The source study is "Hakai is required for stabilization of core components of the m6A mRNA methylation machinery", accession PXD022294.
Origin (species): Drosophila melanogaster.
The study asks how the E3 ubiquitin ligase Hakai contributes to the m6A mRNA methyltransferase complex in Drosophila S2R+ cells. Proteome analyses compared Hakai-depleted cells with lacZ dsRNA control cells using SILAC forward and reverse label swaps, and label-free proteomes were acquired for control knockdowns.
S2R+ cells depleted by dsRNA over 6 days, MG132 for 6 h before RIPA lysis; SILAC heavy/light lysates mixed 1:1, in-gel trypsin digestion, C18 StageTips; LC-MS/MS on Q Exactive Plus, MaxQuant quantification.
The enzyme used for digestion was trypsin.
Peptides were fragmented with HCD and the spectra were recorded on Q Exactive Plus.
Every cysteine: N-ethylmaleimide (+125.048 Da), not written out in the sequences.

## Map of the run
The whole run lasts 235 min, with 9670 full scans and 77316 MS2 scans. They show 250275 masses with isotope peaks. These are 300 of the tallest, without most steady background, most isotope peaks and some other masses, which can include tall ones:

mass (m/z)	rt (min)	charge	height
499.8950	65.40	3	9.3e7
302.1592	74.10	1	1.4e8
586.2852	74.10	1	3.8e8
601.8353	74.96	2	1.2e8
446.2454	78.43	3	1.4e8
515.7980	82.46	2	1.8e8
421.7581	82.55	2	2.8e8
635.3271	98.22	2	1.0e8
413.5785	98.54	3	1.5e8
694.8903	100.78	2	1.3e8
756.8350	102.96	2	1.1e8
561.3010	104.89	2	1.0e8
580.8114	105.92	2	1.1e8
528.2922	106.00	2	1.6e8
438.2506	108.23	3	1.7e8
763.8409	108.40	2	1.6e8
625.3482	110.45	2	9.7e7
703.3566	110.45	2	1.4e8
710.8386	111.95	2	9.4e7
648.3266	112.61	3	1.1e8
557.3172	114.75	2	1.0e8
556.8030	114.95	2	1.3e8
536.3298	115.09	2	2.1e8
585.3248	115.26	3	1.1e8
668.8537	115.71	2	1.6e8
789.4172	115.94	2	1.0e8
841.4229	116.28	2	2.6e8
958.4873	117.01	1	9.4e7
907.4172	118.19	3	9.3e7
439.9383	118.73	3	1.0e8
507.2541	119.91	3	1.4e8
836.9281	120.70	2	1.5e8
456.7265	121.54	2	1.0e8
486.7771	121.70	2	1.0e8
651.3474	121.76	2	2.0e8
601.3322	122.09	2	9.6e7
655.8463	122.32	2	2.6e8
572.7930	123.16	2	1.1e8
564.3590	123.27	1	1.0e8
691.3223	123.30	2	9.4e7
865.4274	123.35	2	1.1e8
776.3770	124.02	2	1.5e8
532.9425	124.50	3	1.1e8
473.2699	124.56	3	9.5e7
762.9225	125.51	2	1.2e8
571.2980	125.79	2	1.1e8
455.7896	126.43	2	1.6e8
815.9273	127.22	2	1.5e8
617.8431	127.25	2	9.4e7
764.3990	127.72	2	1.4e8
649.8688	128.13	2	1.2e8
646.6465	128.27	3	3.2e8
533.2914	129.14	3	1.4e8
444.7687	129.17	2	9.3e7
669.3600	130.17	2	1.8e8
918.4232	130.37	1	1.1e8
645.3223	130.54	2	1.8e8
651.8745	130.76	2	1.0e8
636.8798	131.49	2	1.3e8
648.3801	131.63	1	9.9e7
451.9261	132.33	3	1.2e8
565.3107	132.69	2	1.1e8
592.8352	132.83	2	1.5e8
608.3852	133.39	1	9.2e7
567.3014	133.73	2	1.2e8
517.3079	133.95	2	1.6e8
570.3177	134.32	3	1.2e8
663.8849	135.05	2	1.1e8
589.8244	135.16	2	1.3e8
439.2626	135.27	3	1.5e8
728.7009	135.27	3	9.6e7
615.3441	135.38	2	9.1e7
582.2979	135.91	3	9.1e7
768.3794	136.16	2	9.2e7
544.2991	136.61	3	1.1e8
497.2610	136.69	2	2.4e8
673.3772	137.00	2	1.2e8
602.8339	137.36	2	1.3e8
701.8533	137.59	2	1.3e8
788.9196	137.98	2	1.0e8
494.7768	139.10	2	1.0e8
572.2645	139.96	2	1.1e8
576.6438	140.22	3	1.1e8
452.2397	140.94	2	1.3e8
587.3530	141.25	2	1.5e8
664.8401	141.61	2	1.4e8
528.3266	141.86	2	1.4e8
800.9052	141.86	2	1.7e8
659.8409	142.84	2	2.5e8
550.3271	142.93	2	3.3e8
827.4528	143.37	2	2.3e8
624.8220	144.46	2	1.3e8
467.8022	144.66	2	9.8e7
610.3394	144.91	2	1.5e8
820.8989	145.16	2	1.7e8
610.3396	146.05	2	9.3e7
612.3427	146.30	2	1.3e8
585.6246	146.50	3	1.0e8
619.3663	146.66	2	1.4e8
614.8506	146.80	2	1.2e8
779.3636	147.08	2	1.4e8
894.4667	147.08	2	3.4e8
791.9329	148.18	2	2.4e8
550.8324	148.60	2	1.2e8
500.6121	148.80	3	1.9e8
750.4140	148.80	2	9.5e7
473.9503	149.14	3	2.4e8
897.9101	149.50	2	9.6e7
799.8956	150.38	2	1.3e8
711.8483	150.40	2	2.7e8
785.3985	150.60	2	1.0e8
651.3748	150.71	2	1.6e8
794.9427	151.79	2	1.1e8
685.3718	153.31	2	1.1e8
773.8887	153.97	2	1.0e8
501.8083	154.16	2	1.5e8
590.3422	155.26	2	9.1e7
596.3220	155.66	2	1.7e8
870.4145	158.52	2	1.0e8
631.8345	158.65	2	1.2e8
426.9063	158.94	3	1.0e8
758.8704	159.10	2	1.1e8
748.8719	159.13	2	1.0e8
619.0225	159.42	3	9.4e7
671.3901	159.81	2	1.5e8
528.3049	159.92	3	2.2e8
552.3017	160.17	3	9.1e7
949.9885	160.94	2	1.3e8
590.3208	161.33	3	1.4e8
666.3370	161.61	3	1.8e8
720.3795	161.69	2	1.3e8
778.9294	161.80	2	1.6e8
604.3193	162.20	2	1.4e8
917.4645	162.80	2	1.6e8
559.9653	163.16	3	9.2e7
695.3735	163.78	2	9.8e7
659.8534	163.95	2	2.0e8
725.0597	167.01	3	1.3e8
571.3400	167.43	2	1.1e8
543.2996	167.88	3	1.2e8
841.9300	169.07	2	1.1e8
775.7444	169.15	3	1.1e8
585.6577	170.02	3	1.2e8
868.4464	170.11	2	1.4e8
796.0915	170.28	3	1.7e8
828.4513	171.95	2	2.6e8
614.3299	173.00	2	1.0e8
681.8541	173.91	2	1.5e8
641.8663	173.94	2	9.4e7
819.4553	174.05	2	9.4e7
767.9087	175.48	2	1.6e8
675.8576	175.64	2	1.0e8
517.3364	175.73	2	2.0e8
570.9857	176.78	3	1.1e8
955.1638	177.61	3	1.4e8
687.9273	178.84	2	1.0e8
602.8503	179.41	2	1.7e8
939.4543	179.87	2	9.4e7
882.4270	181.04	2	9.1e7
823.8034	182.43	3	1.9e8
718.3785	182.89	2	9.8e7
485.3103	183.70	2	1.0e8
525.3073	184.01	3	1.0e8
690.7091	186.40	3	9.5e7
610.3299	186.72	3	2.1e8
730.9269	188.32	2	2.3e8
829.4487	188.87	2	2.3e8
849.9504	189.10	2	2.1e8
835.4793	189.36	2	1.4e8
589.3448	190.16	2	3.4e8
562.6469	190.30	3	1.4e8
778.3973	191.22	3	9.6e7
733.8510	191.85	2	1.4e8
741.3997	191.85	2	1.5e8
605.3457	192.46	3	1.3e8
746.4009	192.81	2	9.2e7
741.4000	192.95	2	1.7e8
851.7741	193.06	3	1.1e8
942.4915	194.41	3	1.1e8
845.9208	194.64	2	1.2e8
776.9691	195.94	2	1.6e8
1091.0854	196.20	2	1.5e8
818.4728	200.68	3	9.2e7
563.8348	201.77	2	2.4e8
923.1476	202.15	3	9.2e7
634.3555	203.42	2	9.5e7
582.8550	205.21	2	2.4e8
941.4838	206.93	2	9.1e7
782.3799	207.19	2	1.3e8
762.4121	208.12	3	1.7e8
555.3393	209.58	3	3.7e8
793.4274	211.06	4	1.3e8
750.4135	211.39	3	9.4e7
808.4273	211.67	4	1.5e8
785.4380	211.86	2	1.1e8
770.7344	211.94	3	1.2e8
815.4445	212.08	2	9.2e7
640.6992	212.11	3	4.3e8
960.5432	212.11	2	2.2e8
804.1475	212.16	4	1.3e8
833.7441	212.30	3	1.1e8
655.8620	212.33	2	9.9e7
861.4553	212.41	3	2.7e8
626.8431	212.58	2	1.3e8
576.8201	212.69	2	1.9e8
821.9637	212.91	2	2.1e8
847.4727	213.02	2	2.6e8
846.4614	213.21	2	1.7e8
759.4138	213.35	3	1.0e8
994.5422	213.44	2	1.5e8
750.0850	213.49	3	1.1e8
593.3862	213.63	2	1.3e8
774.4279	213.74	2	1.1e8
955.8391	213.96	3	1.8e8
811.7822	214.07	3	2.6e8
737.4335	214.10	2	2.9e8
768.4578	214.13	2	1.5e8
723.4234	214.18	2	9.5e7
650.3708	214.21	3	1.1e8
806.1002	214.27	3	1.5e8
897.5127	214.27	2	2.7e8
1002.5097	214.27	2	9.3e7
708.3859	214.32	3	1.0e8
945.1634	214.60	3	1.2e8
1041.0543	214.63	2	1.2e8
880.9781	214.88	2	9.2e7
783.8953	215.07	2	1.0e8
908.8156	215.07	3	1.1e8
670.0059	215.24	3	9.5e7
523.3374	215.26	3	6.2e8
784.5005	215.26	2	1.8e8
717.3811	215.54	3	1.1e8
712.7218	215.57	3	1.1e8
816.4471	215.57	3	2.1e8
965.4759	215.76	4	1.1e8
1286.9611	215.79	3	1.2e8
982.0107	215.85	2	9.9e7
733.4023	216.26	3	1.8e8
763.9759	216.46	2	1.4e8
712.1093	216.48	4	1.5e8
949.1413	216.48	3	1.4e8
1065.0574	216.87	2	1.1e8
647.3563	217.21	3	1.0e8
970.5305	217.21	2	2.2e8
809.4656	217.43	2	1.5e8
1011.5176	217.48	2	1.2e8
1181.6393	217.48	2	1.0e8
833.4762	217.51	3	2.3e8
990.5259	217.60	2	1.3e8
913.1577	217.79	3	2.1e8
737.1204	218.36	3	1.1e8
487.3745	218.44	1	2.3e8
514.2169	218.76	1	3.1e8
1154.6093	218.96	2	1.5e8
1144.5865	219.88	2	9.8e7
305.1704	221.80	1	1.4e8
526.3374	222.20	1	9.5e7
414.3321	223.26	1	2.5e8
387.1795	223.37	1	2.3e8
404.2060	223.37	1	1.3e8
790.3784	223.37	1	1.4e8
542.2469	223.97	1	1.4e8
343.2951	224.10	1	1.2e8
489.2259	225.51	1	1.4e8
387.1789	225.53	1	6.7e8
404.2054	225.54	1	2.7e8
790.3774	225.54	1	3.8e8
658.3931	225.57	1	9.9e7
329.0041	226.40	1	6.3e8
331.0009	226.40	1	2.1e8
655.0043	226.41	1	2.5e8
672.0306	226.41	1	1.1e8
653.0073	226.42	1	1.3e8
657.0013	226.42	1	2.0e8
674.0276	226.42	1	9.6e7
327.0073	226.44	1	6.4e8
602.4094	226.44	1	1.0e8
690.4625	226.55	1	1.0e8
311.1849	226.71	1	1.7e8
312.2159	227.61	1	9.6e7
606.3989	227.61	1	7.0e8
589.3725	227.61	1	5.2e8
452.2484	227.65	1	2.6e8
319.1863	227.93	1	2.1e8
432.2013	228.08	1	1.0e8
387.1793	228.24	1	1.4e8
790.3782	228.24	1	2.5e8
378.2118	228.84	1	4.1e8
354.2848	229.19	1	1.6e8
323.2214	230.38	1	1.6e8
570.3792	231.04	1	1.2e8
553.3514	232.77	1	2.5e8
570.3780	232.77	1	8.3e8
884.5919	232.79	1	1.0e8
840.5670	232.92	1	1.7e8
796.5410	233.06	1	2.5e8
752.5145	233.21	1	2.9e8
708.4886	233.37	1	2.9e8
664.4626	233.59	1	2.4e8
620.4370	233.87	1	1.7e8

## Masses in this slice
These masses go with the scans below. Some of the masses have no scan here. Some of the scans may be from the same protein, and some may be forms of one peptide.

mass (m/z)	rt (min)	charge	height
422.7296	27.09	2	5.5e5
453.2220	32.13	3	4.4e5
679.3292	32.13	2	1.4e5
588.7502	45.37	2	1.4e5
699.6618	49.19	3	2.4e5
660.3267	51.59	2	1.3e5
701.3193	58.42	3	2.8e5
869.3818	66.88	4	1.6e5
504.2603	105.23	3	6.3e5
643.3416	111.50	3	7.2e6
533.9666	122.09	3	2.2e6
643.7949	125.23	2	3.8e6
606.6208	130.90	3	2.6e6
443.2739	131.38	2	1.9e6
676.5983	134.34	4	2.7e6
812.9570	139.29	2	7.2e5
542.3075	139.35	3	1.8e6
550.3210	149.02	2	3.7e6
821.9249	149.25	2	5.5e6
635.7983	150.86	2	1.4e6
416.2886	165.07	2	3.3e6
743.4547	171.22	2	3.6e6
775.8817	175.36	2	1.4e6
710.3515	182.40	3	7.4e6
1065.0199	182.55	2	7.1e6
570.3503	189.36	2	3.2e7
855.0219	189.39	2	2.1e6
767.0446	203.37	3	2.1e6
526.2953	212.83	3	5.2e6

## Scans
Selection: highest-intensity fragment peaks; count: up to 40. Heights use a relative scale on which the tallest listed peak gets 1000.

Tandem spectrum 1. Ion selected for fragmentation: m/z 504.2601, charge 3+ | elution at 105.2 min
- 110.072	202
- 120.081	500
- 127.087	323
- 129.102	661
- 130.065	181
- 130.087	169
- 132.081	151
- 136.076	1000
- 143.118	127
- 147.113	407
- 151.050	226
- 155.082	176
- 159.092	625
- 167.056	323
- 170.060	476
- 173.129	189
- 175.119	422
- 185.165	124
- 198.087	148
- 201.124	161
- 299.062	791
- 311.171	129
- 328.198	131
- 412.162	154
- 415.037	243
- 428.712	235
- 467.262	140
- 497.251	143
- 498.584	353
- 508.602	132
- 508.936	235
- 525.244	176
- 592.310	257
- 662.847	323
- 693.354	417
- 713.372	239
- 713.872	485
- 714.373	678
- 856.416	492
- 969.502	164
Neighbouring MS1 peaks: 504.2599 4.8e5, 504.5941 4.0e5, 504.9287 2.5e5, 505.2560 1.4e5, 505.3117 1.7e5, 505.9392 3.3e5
Fragment ions: 175.12 = y1; 592.31 = y5; 693.35 = y6; 856.42 = y7; 428.71 = y7(2+); 969.50 = y8; 662.85 = y13(2+); 498.58 = p-17(3+); 136.08 = immonium Y; 159.09 = immonium W
First choice: WGGAGLIYTSSKDR (90%)

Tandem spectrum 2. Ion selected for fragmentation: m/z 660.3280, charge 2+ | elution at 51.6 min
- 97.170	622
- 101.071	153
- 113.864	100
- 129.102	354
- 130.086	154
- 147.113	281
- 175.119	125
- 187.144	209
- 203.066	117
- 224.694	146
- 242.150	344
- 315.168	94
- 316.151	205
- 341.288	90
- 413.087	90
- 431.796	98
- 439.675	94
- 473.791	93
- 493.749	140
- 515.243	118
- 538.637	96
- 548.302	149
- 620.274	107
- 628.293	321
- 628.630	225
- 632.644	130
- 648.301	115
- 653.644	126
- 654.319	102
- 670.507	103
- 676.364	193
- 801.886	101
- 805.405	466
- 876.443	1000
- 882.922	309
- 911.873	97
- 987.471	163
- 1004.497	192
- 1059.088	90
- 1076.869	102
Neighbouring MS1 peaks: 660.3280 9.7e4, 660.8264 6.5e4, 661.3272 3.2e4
Fragment ions: 147.11 = y1; 548.30 = y5; 676.36 = y6; 805.41 = y7; 876.44 = y8; 1004.50 = y9; 203.07 = b2; 316.15 = b3; 515.24 = b5; 129.10 = y1-18; 130.09 = y1-17; 987.47 = y9-17; 493.75 = y9-18(2+); 242.15 = int LQ; 315.17 = int NSL; 101.07 = immonium Q
First choice: SDLQAEQSNSLK (99%)

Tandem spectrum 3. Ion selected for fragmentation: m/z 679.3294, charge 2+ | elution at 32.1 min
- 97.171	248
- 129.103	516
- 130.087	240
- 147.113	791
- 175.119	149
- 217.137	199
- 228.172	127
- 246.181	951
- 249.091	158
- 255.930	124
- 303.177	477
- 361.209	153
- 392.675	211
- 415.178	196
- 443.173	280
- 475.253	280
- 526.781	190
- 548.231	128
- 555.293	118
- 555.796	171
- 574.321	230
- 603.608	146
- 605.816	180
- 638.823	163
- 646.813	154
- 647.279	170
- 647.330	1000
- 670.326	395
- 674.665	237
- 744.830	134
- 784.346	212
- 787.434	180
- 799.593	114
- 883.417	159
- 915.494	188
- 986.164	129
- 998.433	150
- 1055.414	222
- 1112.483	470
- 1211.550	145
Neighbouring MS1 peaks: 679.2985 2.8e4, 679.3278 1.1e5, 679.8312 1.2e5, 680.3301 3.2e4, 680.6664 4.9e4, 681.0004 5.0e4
Fragment ions: 147.11 = y1; 246.18 = y2; 361.21 = y3; 475.25 = y4; 574.32 = y5; 787.43 = y7; 915.49 = y8; 526.78 = y9(2+); 555.29 = y10(2+); 605.82 = y11(2+); 249.09 = b2; 443.17 = b4; 784.35 = b7; 392.68 = b7(2+); 883.42 = b8; 1112.48 = b10; 1211.55 = b11; 129.10 = y1-18; 130.09 = y1-17; 228.17 = y2-18; 548.23 = b10-17(2+); 415.18 = a4; 647.33 = p-64(2+); 670.33 = p-18(2+)
First choice: M[+15.9949]TGHQNVVNDVK (99%)

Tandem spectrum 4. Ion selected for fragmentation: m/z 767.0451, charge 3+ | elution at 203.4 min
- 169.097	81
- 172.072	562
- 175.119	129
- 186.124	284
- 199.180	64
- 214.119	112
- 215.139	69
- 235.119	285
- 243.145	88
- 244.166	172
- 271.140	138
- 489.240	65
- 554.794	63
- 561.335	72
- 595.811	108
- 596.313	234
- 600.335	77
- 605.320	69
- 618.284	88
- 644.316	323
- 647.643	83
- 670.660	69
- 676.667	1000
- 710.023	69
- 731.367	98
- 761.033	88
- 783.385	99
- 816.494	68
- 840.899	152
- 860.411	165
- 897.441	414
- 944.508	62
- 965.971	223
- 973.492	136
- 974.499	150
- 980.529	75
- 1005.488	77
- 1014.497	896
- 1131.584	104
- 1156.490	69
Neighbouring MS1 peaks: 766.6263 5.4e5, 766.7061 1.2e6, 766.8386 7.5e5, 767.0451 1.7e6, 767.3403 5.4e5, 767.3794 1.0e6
Fragment ions: 783.39 = y12(2+); 840.90 = y13(2+); 897.44 = y14(2+); 965.97 = y15(2+); 1014.50 = y16(2+); 676.67 = y16(3+); 172.07 = b2; 271.14 = b3; 1005.49 = y16-18(2+); 243.15 = a3; 761.03 = p-17(3+); 186.12 = int NV-28; 214.12 = int NV; 215.14 = int TI; 235.12 = int PH
First choice: GNVPHLDSLFQTIREECSK at M+1 (90%)

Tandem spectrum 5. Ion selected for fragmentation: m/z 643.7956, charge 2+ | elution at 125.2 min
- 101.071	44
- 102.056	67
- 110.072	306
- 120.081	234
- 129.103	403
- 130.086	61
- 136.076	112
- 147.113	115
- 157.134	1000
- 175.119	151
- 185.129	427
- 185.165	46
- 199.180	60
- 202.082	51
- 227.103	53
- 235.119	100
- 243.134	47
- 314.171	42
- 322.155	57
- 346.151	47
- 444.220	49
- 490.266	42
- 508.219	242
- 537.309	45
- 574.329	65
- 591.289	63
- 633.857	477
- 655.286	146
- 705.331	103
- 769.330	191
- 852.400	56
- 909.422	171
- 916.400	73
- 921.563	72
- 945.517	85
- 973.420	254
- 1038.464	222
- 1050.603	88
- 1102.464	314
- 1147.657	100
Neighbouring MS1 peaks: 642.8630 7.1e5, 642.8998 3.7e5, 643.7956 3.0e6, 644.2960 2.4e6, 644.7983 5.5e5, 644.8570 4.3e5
Fragment ions: 175.12 = y1; 322.16 = y2; 508.22 = y4; 655.29 = y5; 769.33 = y6; 916.40 = y7; 973.42 = y8; 1102.46 = y9; 185.13 = b2; 314.17 = b3; 444.22 = y4-64; 591.29 = y5-64; 705.33 = y6-64; 852.40 = y7-64; 909.42 = y8-64; 1038.46 = y9-64; 157.13 = a2; 243.13 = int IE; 102.06 = immonium E; 120.08 = immonium F
First choice: AIEGFNFGEM[+15.9949]R (99%)

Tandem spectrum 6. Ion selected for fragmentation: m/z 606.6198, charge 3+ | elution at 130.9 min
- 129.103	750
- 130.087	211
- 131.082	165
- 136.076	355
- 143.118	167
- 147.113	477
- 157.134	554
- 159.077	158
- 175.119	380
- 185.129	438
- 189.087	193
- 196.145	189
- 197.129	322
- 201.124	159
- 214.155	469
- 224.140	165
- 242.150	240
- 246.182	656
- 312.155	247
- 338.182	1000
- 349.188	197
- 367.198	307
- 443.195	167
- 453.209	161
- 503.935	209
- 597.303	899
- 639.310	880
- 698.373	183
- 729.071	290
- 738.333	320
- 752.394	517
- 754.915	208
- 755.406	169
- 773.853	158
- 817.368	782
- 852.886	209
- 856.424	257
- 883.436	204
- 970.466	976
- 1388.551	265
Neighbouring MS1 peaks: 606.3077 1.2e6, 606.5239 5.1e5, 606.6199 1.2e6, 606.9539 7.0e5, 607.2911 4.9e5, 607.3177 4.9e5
Fragment ions: 147.11 = y1; 246.18 = y2; 738.33 = y12(2+); 773.85 = y13(2+); 817.37 = y14(2+); 852.89 = y15(2+); 185.13 = b2; 129.10 = y1-18; 130.09 = y1-17; 157.13 = a2
First choice: LASASGDGDCRIWDVK (90%)

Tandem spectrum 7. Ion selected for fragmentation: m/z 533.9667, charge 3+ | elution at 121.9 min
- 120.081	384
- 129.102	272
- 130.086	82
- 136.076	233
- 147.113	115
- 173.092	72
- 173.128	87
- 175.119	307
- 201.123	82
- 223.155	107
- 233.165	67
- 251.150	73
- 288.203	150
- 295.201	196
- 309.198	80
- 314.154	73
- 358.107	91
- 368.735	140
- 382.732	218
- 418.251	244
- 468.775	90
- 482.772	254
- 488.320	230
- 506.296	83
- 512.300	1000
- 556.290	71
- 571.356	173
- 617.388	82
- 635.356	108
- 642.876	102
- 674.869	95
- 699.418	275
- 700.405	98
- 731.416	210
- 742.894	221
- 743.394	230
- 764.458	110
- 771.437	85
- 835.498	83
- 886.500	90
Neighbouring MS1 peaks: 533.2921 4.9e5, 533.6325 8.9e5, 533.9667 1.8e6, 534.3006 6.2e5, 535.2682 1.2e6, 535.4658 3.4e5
Fragment ions: 175.12 = y1; 288.20 = y2; 488.32 = y4; 635.36 = y5; 674.87 = y11(2+); 731.42 = y12(2+); 251.15 = b2; 617.39 = b5; 309.20 = b5(2+); 764.46 = b6; 382.73 = b6(2+); 835.50 = b7; 418.25 = b7(2+); 482.77 = b8(2+); 556.29 = b9(2+); 571.36 = y5-64; 771.44 = y7-64; 642.88 = y11-64(2+); 699.42 = y12-64(2+); 223.16 = a2; 512.30 = p-64(3+); 173.13 = int SI-28; 201.12 = int SI; 120.08 = immonium F
First choice: HLRPIFAEM[+15.9949]SILR at M+1 (99%)

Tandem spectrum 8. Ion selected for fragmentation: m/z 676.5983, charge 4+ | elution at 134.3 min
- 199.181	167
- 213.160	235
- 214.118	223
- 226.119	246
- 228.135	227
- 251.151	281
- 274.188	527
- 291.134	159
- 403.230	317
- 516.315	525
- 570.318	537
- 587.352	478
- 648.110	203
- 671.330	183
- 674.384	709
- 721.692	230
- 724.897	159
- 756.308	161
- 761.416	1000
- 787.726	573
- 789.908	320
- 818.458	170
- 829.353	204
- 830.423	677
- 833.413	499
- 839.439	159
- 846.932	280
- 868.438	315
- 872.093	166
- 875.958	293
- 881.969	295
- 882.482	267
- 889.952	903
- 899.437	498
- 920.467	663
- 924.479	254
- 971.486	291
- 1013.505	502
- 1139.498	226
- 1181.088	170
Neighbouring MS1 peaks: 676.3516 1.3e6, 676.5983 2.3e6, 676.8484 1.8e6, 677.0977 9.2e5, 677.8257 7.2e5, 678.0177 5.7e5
Fragment ions: 274.19 = y2; 403.23 = y3; 516.32 = y4; 587.35 = y5; 674.38 = y6; 761.42 = y7; 924.48 = y8; 724.90 = y13(2+); 846.93 = y15(2+); 920.47 = y16(2+); 1013.51 = y17(2+); 721.69 = y18(3+); 1181.09 = y20(2+); 787.73 = y20(3+); 830.42 = y21(3+); 868.44 = y22(3+); 214.12 = b2; 833.41 = b14(2+); 889.95 = b15(2+); 971.49 = b16(2+)
First choice: VNKPTHWFEDRTPGIYSSAIEVR at M+1 (99%)

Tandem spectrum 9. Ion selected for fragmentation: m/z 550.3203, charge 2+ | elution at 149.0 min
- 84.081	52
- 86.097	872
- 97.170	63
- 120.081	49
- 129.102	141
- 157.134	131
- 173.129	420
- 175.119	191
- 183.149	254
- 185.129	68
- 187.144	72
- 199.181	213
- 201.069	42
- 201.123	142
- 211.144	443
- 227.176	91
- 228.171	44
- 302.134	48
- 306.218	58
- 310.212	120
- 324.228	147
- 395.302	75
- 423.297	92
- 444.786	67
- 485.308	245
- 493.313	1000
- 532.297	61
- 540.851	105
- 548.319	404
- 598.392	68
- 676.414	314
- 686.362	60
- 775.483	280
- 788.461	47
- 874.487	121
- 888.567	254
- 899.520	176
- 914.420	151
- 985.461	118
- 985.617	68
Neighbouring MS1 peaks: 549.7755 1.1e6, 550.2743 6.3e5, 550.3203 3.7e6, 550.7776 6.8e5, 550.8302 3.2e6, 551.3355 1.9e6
Fragment ions: 485.31 = y4; 598.39 = y5; 899.52 = y8; 201.12 = b2; 129.10 = y1-18; 173.13 = a2; 302.13 = int SDV; 310.21 = int VIP; 84.08 = immonium K-17; 86.10 = immonium L/I
First choice: SLSDVIPQLK (90%)

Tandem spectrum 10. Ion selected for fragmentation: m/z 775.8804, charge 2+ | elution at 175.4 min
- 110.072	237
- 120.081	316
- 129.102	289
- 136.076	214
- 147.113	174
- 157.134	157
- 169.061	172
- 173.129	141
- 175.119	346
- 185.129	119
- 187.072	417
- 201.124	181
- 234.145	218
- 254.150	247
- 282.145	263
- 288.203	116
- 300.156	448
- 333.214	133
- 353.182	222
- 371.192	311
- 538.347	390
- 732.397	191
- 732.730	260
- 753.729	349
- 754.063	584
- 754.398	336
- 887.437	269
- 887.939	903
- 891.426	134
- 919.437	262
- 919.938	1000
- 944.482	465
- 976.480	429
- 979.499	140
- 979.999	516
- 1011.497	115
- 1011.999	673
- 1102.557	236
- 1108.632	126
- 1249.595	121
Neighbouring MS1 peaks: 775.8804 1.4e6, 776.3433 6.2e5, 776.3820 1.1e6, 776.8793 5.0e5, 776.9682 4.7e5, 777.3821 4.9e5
Fragment ions: 147.11 = y1; 234.15 = y2; 333.21 = y3; 1102.56 = y9; 1249.60 = y10; 129.10 = y1-18
First choice: TSLM[+15.9949]NCLSNIVSK (90%)

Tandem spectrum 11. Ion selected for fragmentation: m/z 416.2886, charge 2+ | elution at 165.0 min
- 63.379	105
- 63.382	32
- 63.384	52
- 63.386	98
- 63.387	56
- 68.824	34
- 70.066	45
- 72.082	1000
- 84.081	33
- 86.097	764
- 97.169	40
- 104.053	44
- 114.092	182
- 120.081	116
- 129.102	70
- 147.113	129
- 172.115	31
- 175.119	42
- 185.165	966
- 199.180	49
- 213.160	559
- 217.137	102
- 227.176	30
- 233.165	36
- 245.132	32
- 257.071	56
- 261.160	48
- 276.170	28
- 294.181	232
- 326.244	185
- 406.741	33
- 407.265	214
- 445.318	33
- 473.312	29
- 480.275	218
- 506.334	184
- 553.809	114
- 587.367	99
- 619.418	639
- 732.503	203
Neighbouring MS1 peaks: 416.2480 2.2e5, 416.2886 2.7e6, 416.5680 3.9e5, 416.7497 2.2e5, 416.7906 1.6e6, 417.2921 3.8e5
Fragment ions: 147.11 = y1; 294.18 = y2; 407.27 = y3; 506.33 = y4; 619.42 = y5; 732.50 = y6; 213.16 = b2; 326.24 = b3; 129.10 = y1-18; 276.17 = y2-18; 185.17 = a2; 199.18 = int LI-28; 227.18 = int LI; 233.17 = int LF-28; 261.16 = int LF; 473.31 = int IVLF; 72.08 = immonium V; 84.08 = immonium K-17; 86.10 = immonium L/I; 120.08 = immonium F
First choice: VLIVLFK (99%)

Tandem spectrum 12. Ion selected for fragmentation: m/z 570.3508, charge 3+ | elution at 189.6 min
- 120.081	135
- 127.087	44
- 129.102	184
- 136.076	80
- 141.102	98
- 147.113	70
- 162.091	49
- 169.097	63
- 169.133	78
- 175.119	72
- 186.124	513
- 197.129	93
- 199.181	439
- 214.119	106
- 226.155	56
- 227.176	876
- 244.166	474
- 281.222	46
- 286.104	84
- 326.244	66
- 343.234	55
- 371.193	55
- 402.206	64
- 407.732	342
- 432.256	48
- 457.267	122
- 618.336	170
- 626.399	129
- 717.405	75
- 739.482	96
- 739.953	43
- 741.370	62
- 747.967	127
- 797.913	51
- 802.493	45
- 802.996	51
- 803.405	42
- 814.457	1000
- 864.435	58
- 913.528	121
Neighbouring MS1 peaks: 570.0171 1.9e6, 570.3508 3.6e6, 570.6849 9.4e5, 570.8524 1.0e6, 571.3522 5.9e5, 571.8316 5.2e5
Fragment ions: 147.11 = y1; 244.17 = y2; 343.23 = y3; 747.97 = y13(2+); 214.12 = b2; 129.10 = y1-18; 226.16 = y2-18; 186.12 = a2; 326.24 = int LLV
First choice: NVNTDKLQLLLLVPK at M+1 (80%)

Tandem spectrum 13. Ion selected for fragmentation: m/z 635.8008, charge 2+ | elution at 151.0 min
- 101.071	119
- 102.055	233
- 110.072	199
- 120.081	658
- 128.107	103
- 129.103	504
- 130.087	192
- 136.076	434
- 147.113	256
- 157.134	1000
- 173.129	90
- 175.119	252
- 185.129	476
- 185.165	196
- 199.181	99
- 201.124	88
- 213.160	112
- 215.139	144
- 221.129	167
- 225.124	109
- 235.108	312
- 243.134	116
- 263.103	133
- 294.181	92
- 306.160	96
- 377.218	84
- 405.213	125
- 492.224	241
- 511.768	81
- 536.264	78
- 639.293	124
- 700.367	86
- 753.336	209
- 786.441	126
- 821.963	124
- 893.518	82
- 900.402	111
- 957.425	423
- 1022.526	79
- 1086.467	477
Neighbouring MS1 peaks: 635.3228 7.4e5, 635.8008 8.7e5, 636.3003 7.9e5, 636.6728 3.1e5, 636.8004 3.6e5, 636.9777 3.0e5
Against scan 5, the neutral mass is about 15.99 Da lighter. Recurring here: that scan's b2 and y1. Shifted by that mass: scan 5's y2 to 306.16, y4 to 492.22, y5 to 639.29, y6 to 753.34, y7 to 900.40.
Fragment ions: 175.12 = y1; 306.16 = y2; 492.22 = y4; 639.29 = y5; 753.34 = y6; 900.40 = y7; 957.43 = y8; 1086.47 = y9; 185.13 = b2; 157.13 = a2; 215.14 = int IE-28; 225.12 = int IE-18; 243.13 = int IE; 102.06 = immonium E; 120.08 = immonium F
First choice: AIEGFNFGEMR (99%)

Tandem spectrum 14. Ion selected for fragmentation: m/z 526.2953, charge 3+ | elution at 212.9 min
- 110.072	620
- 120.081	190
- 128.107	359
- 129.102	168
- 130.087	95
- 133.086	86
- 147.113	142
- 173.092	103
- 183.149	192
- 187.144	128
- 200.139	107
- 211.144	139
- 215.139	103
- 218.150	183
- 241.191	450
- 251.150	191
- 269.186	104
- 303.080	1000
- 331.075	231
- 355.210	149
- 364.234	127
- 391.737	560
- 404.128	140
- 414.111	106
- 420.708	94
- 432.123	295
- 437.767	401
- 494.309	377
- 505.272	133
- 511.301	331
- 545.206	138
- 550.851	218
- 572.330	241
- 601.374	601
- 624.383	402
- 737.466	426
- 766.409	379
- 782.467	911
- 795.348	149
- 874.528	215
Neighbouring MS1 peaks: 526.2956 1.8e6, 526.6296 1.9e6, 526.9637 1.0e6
Fragment ions: 147.11 = y1; 218.15 = y2; 355.21 = y3; 511.30 = y5; 624.38 = y6; 737.47 = y7; 874.53 = y8; 437.77 = y8(2+); 494.31 = y9(2+); 550.85 = y10(2+); 601.37 = y11(2+); 420.71 = b6(2+); 129.10 = y1-18; 130.09 = y1-17; 200.14 = y2-18; 187.14 = int TL-28; 215.14 = int TL; 251.15 = int LH; 364.23 = int LLH; 110.07 = immonium H; 120.08 = immonium F
First choice: CFTLLHLLGVHAK (99%)

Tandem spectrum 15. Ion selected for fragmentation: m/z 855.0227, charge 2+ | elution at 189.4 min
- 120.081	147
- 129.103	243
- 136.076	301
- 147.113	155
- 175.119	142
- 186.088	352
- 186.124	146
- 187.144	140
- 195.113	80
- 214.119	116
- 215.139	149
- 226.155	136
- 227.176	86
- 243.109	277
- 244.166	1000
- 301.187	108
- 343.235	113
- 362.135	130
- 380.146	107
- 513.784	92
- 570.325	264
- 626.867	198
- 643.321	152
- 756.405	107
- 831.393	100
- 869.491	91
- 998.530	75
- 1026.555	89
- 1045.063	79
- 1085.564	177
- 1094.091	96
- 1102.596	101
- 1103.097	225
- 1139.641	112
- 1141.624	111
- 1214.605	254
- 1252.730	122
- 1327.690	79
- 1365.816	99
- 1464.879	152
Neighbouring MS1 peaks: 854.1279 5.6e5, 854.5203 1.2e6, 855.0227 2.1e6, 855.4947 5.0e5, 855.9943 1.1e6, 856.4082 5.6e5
Fragment ions: 147.11 = y1; 244.17 = y2; 343.24 = y3; 214.12 = b2; 1026.56 = b9; 513.78 = b9(2+); 1139.64 = b10; 570.33 = b10(2+); 1252.73 = b11; 626.87 = b11(2+); 1365.82 = b12; 1464.88 = b13; 129.10 = y1-18; 226.16 = y2-18; 186.12 = a2
First choice: NVNTDKLQLLLLVPK at M+1 (99%)

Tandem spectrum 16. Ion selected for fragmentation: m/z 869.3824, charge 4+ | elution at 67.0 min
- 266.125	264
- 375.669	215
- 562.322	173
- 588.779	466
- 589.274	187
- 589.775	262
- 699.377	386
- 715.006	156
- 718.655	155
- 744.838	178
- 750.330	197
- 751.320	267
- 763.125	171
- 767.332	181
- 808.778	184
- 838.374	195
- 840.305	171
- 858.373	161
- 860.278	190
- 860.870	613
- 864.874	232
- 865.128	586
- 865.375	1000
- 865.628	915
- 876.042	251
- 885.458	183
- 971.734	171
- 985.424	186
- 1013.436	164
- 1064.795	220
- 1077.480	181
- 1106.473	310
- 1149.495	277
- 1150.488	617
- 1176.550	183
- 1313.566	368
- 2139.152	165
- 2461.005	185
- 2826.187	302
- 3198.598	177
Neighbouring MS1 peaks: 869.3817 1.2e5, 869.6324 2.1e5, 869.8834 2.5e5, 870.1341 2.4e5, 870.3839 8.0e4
Fragment ions: no ion series assigned
First choice: unknown

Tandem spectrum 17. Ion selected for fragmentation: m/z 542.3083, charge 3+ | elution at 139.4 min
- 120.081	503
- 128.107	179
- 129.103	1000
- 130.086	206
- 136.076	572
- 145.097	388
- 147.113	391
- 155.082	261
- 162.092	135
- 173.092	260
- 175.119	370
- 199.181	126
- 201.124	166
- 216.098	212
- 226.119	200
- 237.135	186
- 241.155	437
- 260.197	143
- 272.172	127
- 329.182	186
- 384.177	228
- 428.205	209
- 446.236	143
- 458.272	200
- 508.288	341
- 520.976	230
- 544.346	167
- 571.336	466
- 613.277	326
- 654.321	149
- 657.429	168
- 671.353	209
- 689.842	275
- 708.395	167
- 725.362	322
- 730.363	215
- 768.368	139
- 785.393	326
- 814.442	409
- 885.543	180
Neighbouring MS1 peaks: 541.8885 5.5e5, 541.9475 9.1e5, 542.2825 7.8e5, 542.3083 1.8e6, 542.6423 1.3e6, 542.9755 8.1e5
Fragment ions: 147.11 = y1; 260.20 = y2; 544.35 = y5; 657.43 = y6; 885.54 = y8; 237.14 = b2; 428.21 = b7(2+); 129.10 = y1-18; 130.09 = y1-17; 520.98 = p-64(3+)
First choice: HVEM[+15.9949]VKDILGQVIK (99%)
Likely interfering peptide: M[+15.9949]THNLLLNYGLYR (3+, m/z 541.95): 175.12 = y1; 508.29 = y4; 613.28 = b5; 671.35 = y5; 785.39 = y6

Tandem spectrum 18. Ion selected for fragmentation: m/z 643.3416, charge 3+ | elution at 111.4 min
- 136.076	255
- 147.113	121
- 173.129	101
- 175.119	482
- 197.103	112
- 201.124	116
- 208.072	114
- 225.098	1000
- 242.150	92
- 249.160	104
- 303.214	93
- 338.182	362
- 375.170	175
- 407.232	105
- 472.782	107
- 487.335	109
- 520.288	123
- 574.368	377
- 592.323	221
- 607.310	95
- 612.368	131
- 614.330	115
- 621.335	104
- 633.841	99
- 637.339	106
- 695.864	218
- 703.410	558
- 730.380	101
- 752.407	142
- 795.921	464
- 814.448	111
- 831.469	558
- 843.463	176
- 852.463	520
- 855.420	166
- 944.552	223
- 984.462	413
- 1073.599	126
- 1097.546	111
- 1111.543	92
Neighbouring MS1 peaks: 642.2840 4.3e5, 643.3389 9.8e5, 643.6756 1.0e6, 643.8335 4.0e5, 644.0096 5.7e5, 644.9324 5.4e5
Fragment ions: 175.12 = y1; 303.21 = y2; 487.34 = y4; 574.37 = y5; 703.41 = y6; 831.47 = y7; 944.55 = y8; 472.78 = y8(2+); 1073.60 = y9; 695.86 = y12(2+); 752.41 = y13(2+); 795.92 = y14(2+); 852.46 = y15(2+); 614.33 = y16(3+); 225.10 = b2; 338.18 = b3; 855.42 = b8; 984.46 = b9; 1097.55 = b10; 814.45 = y7-17; 407.23 = y7-18(2+); 843.46 = y15-18(2+); 520.29 = b5-18; 197.10 = a2; 637.34 = p-18(3+); 173.13 = int LS-28; 201.12 = int LS; 242.15 = int LQ
First choice: SHLSLSTEELQESALKR (99%)

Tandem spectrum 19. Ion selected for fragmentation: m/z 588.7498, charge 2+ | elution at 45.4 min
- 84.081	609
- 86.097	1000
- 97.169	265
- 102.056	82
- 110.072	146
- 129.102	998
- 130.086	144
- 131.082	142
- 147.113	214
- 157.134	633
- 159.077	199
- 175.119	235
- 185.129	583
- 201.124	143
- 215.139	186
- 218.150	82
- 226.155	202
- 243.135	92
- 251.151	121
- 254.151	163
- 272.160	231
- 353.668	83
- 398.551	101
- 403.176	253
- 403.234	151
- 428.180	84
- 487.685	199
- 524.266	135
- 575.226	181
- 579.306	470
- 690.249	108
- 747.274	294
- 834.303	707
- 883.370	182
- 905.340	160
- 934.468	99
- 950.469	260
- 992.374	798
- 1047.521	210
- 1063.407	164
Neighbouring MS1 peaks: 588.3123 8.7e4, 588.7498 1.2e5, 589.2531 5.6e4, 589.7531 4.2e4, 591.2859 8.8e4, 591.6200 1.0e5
Fragment ions: 175.12 = y1; 403.18 = y2; 575.23 = y4; 690.25 = y5; 747.27 = y6; 834.30 = y7; 905.34 = y8; 992.37 = y9; 1063.41 = y10; 185.13 = b2; 272.16 = b3; 487.69 = y9-18(2+); 254.15 = b3-18; 157.13 = a2; 131.08 = int AS-28; 159.08 = int AS; 86.10 = immonium L/I
First choice: LASASGDGDCR (99%)

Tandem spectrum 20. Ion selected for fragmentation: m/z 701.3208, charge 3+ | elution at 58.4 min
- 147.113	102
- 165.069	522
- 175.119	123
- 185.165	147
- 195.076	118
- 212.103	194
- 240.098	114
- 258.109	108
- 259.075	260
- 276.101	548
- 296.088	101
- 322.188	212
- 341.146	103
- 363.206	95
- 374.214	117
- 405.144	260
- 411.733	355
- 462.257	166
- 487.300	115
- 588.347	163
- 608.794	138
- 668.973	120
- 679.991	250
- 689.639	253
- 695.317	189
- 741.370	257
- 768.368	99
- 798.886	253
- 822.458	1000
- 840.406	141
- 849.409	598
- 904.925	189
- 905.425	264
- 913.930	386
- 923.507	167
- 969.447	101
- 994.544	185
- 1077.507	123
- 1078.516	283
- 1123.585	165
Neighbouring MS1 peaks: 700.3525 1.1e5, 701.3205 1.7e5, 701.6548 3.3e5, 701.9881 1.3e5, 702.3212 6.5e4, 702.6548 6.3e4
Fragment ions: 175.12 = y1; 374.21 = y3; 487.30 = y4; 588.35 = y5; 363.21 = y6(2+); 822.46 = y7; 411.73 = y7(2+); 923.51 = y8; 462.26 = y8(2+); 994.54 = y9; 1123.59 = y10; 741.37 = y13(2+); 798.89 = y14(2+); 849.41 = y15(2+); 913.93 = y16(2+); 276.10 = b2; 405.14 = b3; 840.41 = y15-18(2+); 904.93 = y16-18(2+); 905.43 = y16-17(2+); 969.45 = y17-17(2+); 212.10 = b2-64; 259.08 = b2-17; 341.15 = b3-64; 679.99 = p-64(3+); 695.32 = p-18(3+); 240.10 = int QE-18; 258.11 = int QE
First choice: M[+15.9949]QETDTEQEATPHTIQAR (99%)

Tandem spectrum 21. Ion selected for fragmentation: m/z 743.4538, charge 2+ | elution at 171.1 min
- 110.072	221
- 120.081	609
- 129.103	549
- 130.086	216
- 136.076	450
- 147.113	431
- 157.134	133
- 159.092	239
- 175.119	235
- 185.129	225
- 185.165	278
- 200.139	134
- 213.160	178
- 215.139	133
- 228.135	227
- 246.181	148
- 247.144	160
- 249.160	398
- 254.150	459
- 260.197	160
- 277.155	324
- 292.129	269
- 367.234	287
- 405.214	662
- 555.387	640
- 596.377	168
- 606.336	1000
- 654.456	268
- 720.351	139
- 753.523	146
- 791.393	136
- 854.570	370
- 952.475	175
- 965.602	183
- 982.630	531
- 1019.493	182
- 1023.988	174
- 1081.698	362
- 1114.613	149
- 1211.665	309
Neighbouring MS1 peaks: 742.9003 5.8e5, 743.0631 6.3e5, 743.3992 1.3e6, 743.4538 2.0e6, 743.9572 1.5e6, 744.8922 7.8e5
Fragment ions: 147.11 = y1; 246.18 = y2; 555.39 = y5; 654.46 = y6; 753.52 = y7; 854.57 = y8; 982.63 = y9; 1081.70 = y10; 277.16 = b2; 405.21 = b3; 129.10 = y1-18; 130.09 = y1-17; 965.60 = y9-17; 596.38 = y11-18(2+); 249.16 = a2; 185.17 = int LV-28; 200.14 = int QV-28; 213.16 = int LV; 228.14 = int QV; 292.13 = int YQ; 136.08 = immonium Y
First choice: IYQVQTVVPLVVK (99%)

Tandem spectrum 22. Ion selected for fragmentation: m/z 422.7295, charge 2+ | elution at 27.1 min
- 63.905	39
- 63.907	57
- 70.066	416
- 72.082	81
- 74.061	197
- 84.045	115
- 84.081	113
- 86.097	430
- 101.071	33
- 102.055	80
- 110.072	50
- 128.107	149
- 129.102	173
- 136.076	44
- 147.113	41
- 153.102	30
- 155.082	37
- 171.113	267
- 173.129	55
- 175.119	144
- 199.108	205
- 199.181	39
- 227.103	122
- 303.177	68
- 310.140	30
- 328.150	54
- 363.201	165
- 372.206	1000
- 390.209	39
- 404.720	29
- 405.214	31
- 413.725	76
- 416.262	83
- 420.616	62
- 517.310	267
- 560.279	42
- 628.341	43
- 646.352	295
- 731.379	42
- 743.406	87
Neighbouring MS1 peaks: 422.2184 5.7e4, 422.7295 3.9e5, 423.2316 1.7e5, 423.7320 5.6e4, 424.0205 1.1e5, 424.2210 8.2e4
Fragment ions: no ion series assigned
First choice: unknown

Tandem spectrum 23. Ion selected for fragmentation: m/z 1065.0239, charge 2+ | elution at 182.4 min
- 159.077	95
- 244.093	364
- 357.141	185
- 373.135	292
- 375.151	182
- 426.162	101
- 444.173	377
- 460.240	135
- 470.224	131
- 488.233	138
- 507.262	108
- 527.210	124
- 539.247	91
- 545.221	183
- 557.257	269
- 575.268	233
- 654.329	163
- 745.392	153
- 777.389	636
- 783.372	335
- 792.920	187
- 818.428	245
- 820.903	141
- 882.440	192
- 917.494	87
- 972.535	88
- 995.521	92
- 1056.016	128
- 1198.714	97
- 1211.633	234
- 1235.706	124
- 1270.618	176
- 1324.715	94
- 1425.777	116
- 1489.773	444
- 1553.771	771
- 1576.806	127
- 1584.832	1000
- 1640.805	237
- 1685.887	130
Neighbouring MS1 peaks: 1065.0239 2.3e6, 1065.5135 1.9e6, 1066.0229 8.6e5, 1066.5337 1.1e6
Fragment ions: 818.43 = y7; 917.49 = y8; 1211.63 = y10; 1324.72 = y11; 1584.83 = y13; 792.92 = y13(2+); 1685.89 = y14; 244.09 = b2; 373.14 = b3; 444.17 = b4; 545.22 = b5; 426.16 = b4-18; 527.21 = b5-18; 1056.02 = p-18(2+)
First choice: NEEATPYLFFVGEDEIKK (90%)
Likely interfering peptide: SATDLSPSVM[+15.9949]QLVEFNM[+15.9949]VK (2+, m/z 1064.52): 159.08 = b2; 375.15 = b4; 488.23 = b5; 507.26 = y4; 575.27 = b6; 654.33 = y5; 783.37 = y6; 882.44 = y7; 995.52 = y8; 1270.62 = y10; 1553.77 = y13; 1640.81 = y14

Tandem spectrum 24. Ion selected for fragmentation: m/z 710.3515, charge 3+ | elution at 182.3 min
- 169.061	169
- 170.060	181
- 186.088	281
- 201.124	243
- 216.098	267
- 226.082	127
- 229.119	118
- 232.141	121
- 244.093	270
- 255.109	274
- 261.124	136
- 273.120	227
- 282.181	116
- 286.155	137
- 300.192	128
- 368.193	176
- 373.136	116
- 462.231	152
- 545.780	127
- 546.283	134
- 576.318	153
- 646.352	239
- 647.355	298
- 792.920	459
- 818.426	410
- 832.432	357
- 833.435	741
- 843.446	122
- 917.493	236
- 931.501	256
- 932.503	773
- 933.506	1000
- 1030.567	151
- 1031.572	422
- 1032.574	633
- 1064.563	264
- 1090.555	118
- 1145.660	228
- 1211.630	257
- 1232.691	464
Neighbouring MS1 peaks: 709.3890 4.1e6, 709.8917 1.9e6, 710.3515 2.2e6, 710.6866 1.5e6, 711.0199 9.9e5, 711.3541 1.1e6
Same neutral mass as scan 23, at another charge and at about the same time. Recurring here: that scan's b2, b3, y7, y8, y10 and y13(2+).
Fragment ions: 818.43 = y7; 917.49 = y8; 1064.56 = y9; 1211.63 = y10; 792.92 = y13(2+); 843.45 = y14(2+); 244.09 = b2; 373.14 = b3; 226.08 = b2-18; 216.10 = a2
First choice: NEEATPYLFFVGEDEIKK (90%)

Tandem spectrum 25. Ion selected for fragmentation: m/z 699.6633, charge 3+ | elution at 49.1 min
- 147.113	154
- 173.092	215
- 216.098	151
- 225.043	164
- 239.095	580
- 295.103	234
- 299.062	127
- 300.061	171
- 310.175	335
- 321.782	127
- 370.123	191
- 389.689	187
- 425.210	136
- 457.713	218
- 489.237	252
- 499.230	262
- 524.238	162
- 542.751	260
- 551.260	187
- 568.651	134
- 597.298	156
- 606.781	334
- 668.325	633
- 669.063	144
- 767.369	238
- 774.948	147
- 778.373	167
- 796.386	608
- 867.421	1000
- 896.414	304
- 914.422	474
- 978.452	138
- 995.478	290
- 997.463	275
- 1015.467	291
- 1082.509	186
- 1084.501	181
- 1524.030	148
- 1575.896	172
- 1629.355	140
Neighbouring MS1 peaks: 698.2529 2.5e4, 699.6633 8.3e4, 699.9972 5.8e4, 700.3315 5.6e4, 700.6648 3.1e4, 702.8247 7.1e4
Fragment ions: 147.11 = y1; 310.18 = y2; 668.33 = y5; 796.39 = y6; 867.42 = y7; 995.48 = y8; 1082.51 = y9; 173.09 = b2; 597.30 = b6; 914.42 = b9; 457.71 = b9(2+); 1015.47 = b10; 778.37 = y6-18; 389.69 = y6-18(2+); 425.21 = y7-18(2+); 978.45 = y8-17; 489.24 = y8-18(2+); 767.37 = b8-18; 896.41 = b9-18; 997.46 = b10-18; 499.23 = b10-18(2+); 542.75 = b11-18(2+); 606.78 = b12-18(2+); 216.10 = int SQ
First choice: TASLHSSTETSQAQTQEYK (99%)

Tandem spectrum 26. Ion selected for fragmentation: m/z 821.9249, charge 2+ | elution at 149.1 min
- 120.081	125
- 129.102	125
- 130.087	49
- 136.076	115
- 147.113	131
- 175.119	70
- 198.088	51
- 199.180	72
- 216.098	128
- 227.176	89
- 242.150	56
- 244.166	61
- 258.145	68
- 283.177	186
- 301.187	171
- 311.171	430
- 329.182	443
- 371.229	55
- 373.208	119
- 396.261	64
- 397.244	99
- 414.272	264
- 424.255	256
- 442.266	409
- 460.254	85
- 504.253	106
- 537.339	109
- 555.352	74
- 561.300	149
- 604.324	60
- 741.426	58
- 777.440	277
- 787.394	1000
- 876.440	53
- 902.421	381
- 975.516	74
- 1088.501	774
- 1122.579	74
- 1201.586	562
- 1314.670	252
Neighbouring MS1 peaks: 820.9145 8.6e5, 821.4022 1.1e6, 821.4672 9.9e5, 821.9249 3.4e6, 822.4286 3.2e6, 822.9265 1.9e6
Fragment ions: 147.11 = y1; 460.25 = y4; 561.30 = y5; 787.39 = y7; 902.42 = y8; 1088.50 = y9; 1201.59 = y10; 1314.67 = y11; 216.10 = b3; 329.18 = b4; 442.27 = b5; 555.35 = b6; 741.43 = b7; 129.10 = y1-18; 130.09 = y1-17; 258.15 = y2-17; 198.09 = b3-18; 311.17 = b4-18; 424.26 = b5-18; 537.34 = b6-18; 301.19 = a4; 414.27 = a5; 199.18 = int II-28; 227.18 = int II; 371.23 = int GSII
First choice: AGSIIIWDPETGQQK (99%)

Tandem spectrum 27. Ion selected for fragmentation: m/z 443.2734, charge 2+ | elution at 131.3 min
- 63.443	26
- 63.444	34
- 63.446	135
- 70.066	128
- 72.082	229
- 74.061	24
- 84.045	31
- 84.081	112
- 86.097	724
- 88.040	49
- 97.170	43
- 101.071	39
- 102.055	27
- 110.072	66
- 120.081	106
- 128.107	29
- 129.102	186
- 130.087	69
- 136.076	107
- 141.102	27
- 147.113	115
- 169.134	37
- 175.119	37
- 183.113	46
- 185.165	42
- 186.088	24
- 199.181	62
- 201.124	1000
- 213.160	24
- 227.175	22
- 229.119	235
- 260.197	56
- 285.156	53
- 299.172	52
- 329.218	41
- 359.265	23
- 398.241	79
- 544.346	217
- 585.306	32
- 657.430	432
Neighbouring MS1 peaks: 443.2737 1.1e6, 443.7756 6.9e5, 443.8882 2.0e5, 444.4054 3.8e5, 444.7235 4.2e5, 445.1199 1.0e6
Compared with scan 17, the neutral mass is about 739.37 Da lighter. Shared peaks include that scan's y1, y2, y5 and y6.
Fragment ions: 147.11 = y1; 260.20 = y2; 359.27 = y3; 544.35 = y5; 657.43 = y6; 329.22 = y6(2+); 229.12 = b2; 129.10 = y1-18; 130.09 = y1-17; 88.04 = a1; 201.12 = a2; 185.17 = int VI-28; 186.09 = int GQ; 199.18 = int IL-28; 213.16 = int VI; 227.18 = int IL; 285.16 = int GQV; 299.17 = int LGQ; 398.24 = int LGQV; 72.08 = immonium V; 84.05 = immonium Q-17; 84.08 = immonium K-17; 86.10 = immonium L/I; 101.07 = immonium Q
First choice: DILGQVIK (80%)

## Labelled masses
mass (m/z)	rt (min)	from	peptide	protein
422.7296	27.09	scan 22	not assigned	-
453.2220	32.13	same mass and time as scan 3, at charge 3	M[+15.9949]TGHQNVVNDVK	Nle
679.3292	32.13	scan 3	M[+15.9949]TGHQNVVNDVK	Nle
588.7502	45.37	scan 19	LASASGDGDCR	Nle
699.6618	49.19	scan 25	TASLHSSTETSQAQTQEYK	Tti1
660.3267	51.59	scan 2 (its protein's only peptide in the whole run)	SDLQAEQSNSLK	ana1 (rests on one peptide)
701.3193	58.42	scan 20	M[+15.9949]QETDTEQEATPHTIQAR	Nle
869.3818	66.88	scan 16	not assigned	-
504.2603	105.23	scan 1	WGGAGLIYTSSKDR	Nle
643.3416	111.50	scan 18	SHLSLSTEELQESALKR	Nle
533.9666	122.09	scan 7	HLRPIFAEM[+15.9949]SILR at M+1	Tti1
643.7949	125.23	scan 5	AIEGFNFGEM[+15.9949]R	Tti1
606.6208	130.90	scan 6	LASASGDGDCRIWDVK	Nle
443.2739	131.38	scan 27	DILGQVIK (uncertain)	Tti1, if the peptide is right
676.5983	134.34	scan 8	VNKPTHWFEDRTPGIYSSAIEVR at M+1	Tti1
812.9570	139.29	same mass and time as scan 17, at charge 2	HVEM[+15.9949]VKDILGQVIK	Tti1
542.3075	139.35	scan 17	HVEM[+15.9949]VKDILGQVIK	Tti1
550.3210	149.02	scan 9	SLSDVIPQLK	Tti1
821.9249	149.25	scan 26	AGSIIIWDPETGQQK	Nle
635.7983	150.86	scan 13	AIEGFNFGEMR	Tti1
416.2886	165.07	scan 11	VLIVLFK	Tti1
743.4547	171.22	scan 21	IYQVQTVVPLVVK	Tti1
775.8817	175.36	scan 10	TSLM[+15.9949]NCLSNIVSK	Tti1
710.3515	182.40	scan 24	NEEATPYLFFVGEDEIKK	Nle
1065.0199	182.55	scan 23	NEEATPYLFFVGEDEIKK	Nle
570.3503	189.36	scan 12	NVNTDKLQLLLLVPK at M+1 (uncertain)	Tti1, if the peptide is right
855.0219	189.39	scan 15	NVNTDKLQLLLLVPK at M+1	Tti1
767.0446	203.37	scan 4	GNVPHLDSLFQTIREECSK at M+1	Tti1
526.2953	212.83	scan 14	CFTLLHLLGVHAK	Tti1

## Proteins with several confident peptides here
- Scans 1, 3, 6, 18, 19, 20, 23, 24 and 26: 8 peptides of Protein Notchless (Nle, Q9VPR4). These scans cover residues 8-25, 59-76, 182-196, 224-239, 259-272, 320-336 and 371-382 of its 488 residues.
- Scans 4, 5, 7, 8, 9, 10, 11, 13, 14, 15, 17, 21 and 25: 12 peptides of Telo2 interacting protein 1 (Tti1, Q9VH80). These scans cover residues 33-56, 69-81, 208-214, 310-322, 431-445, 593-615, 747-765, 863-876, 933-945, 952-961 and 966-984 of its 1080 residues. Scans 12 and 27 may belong here too.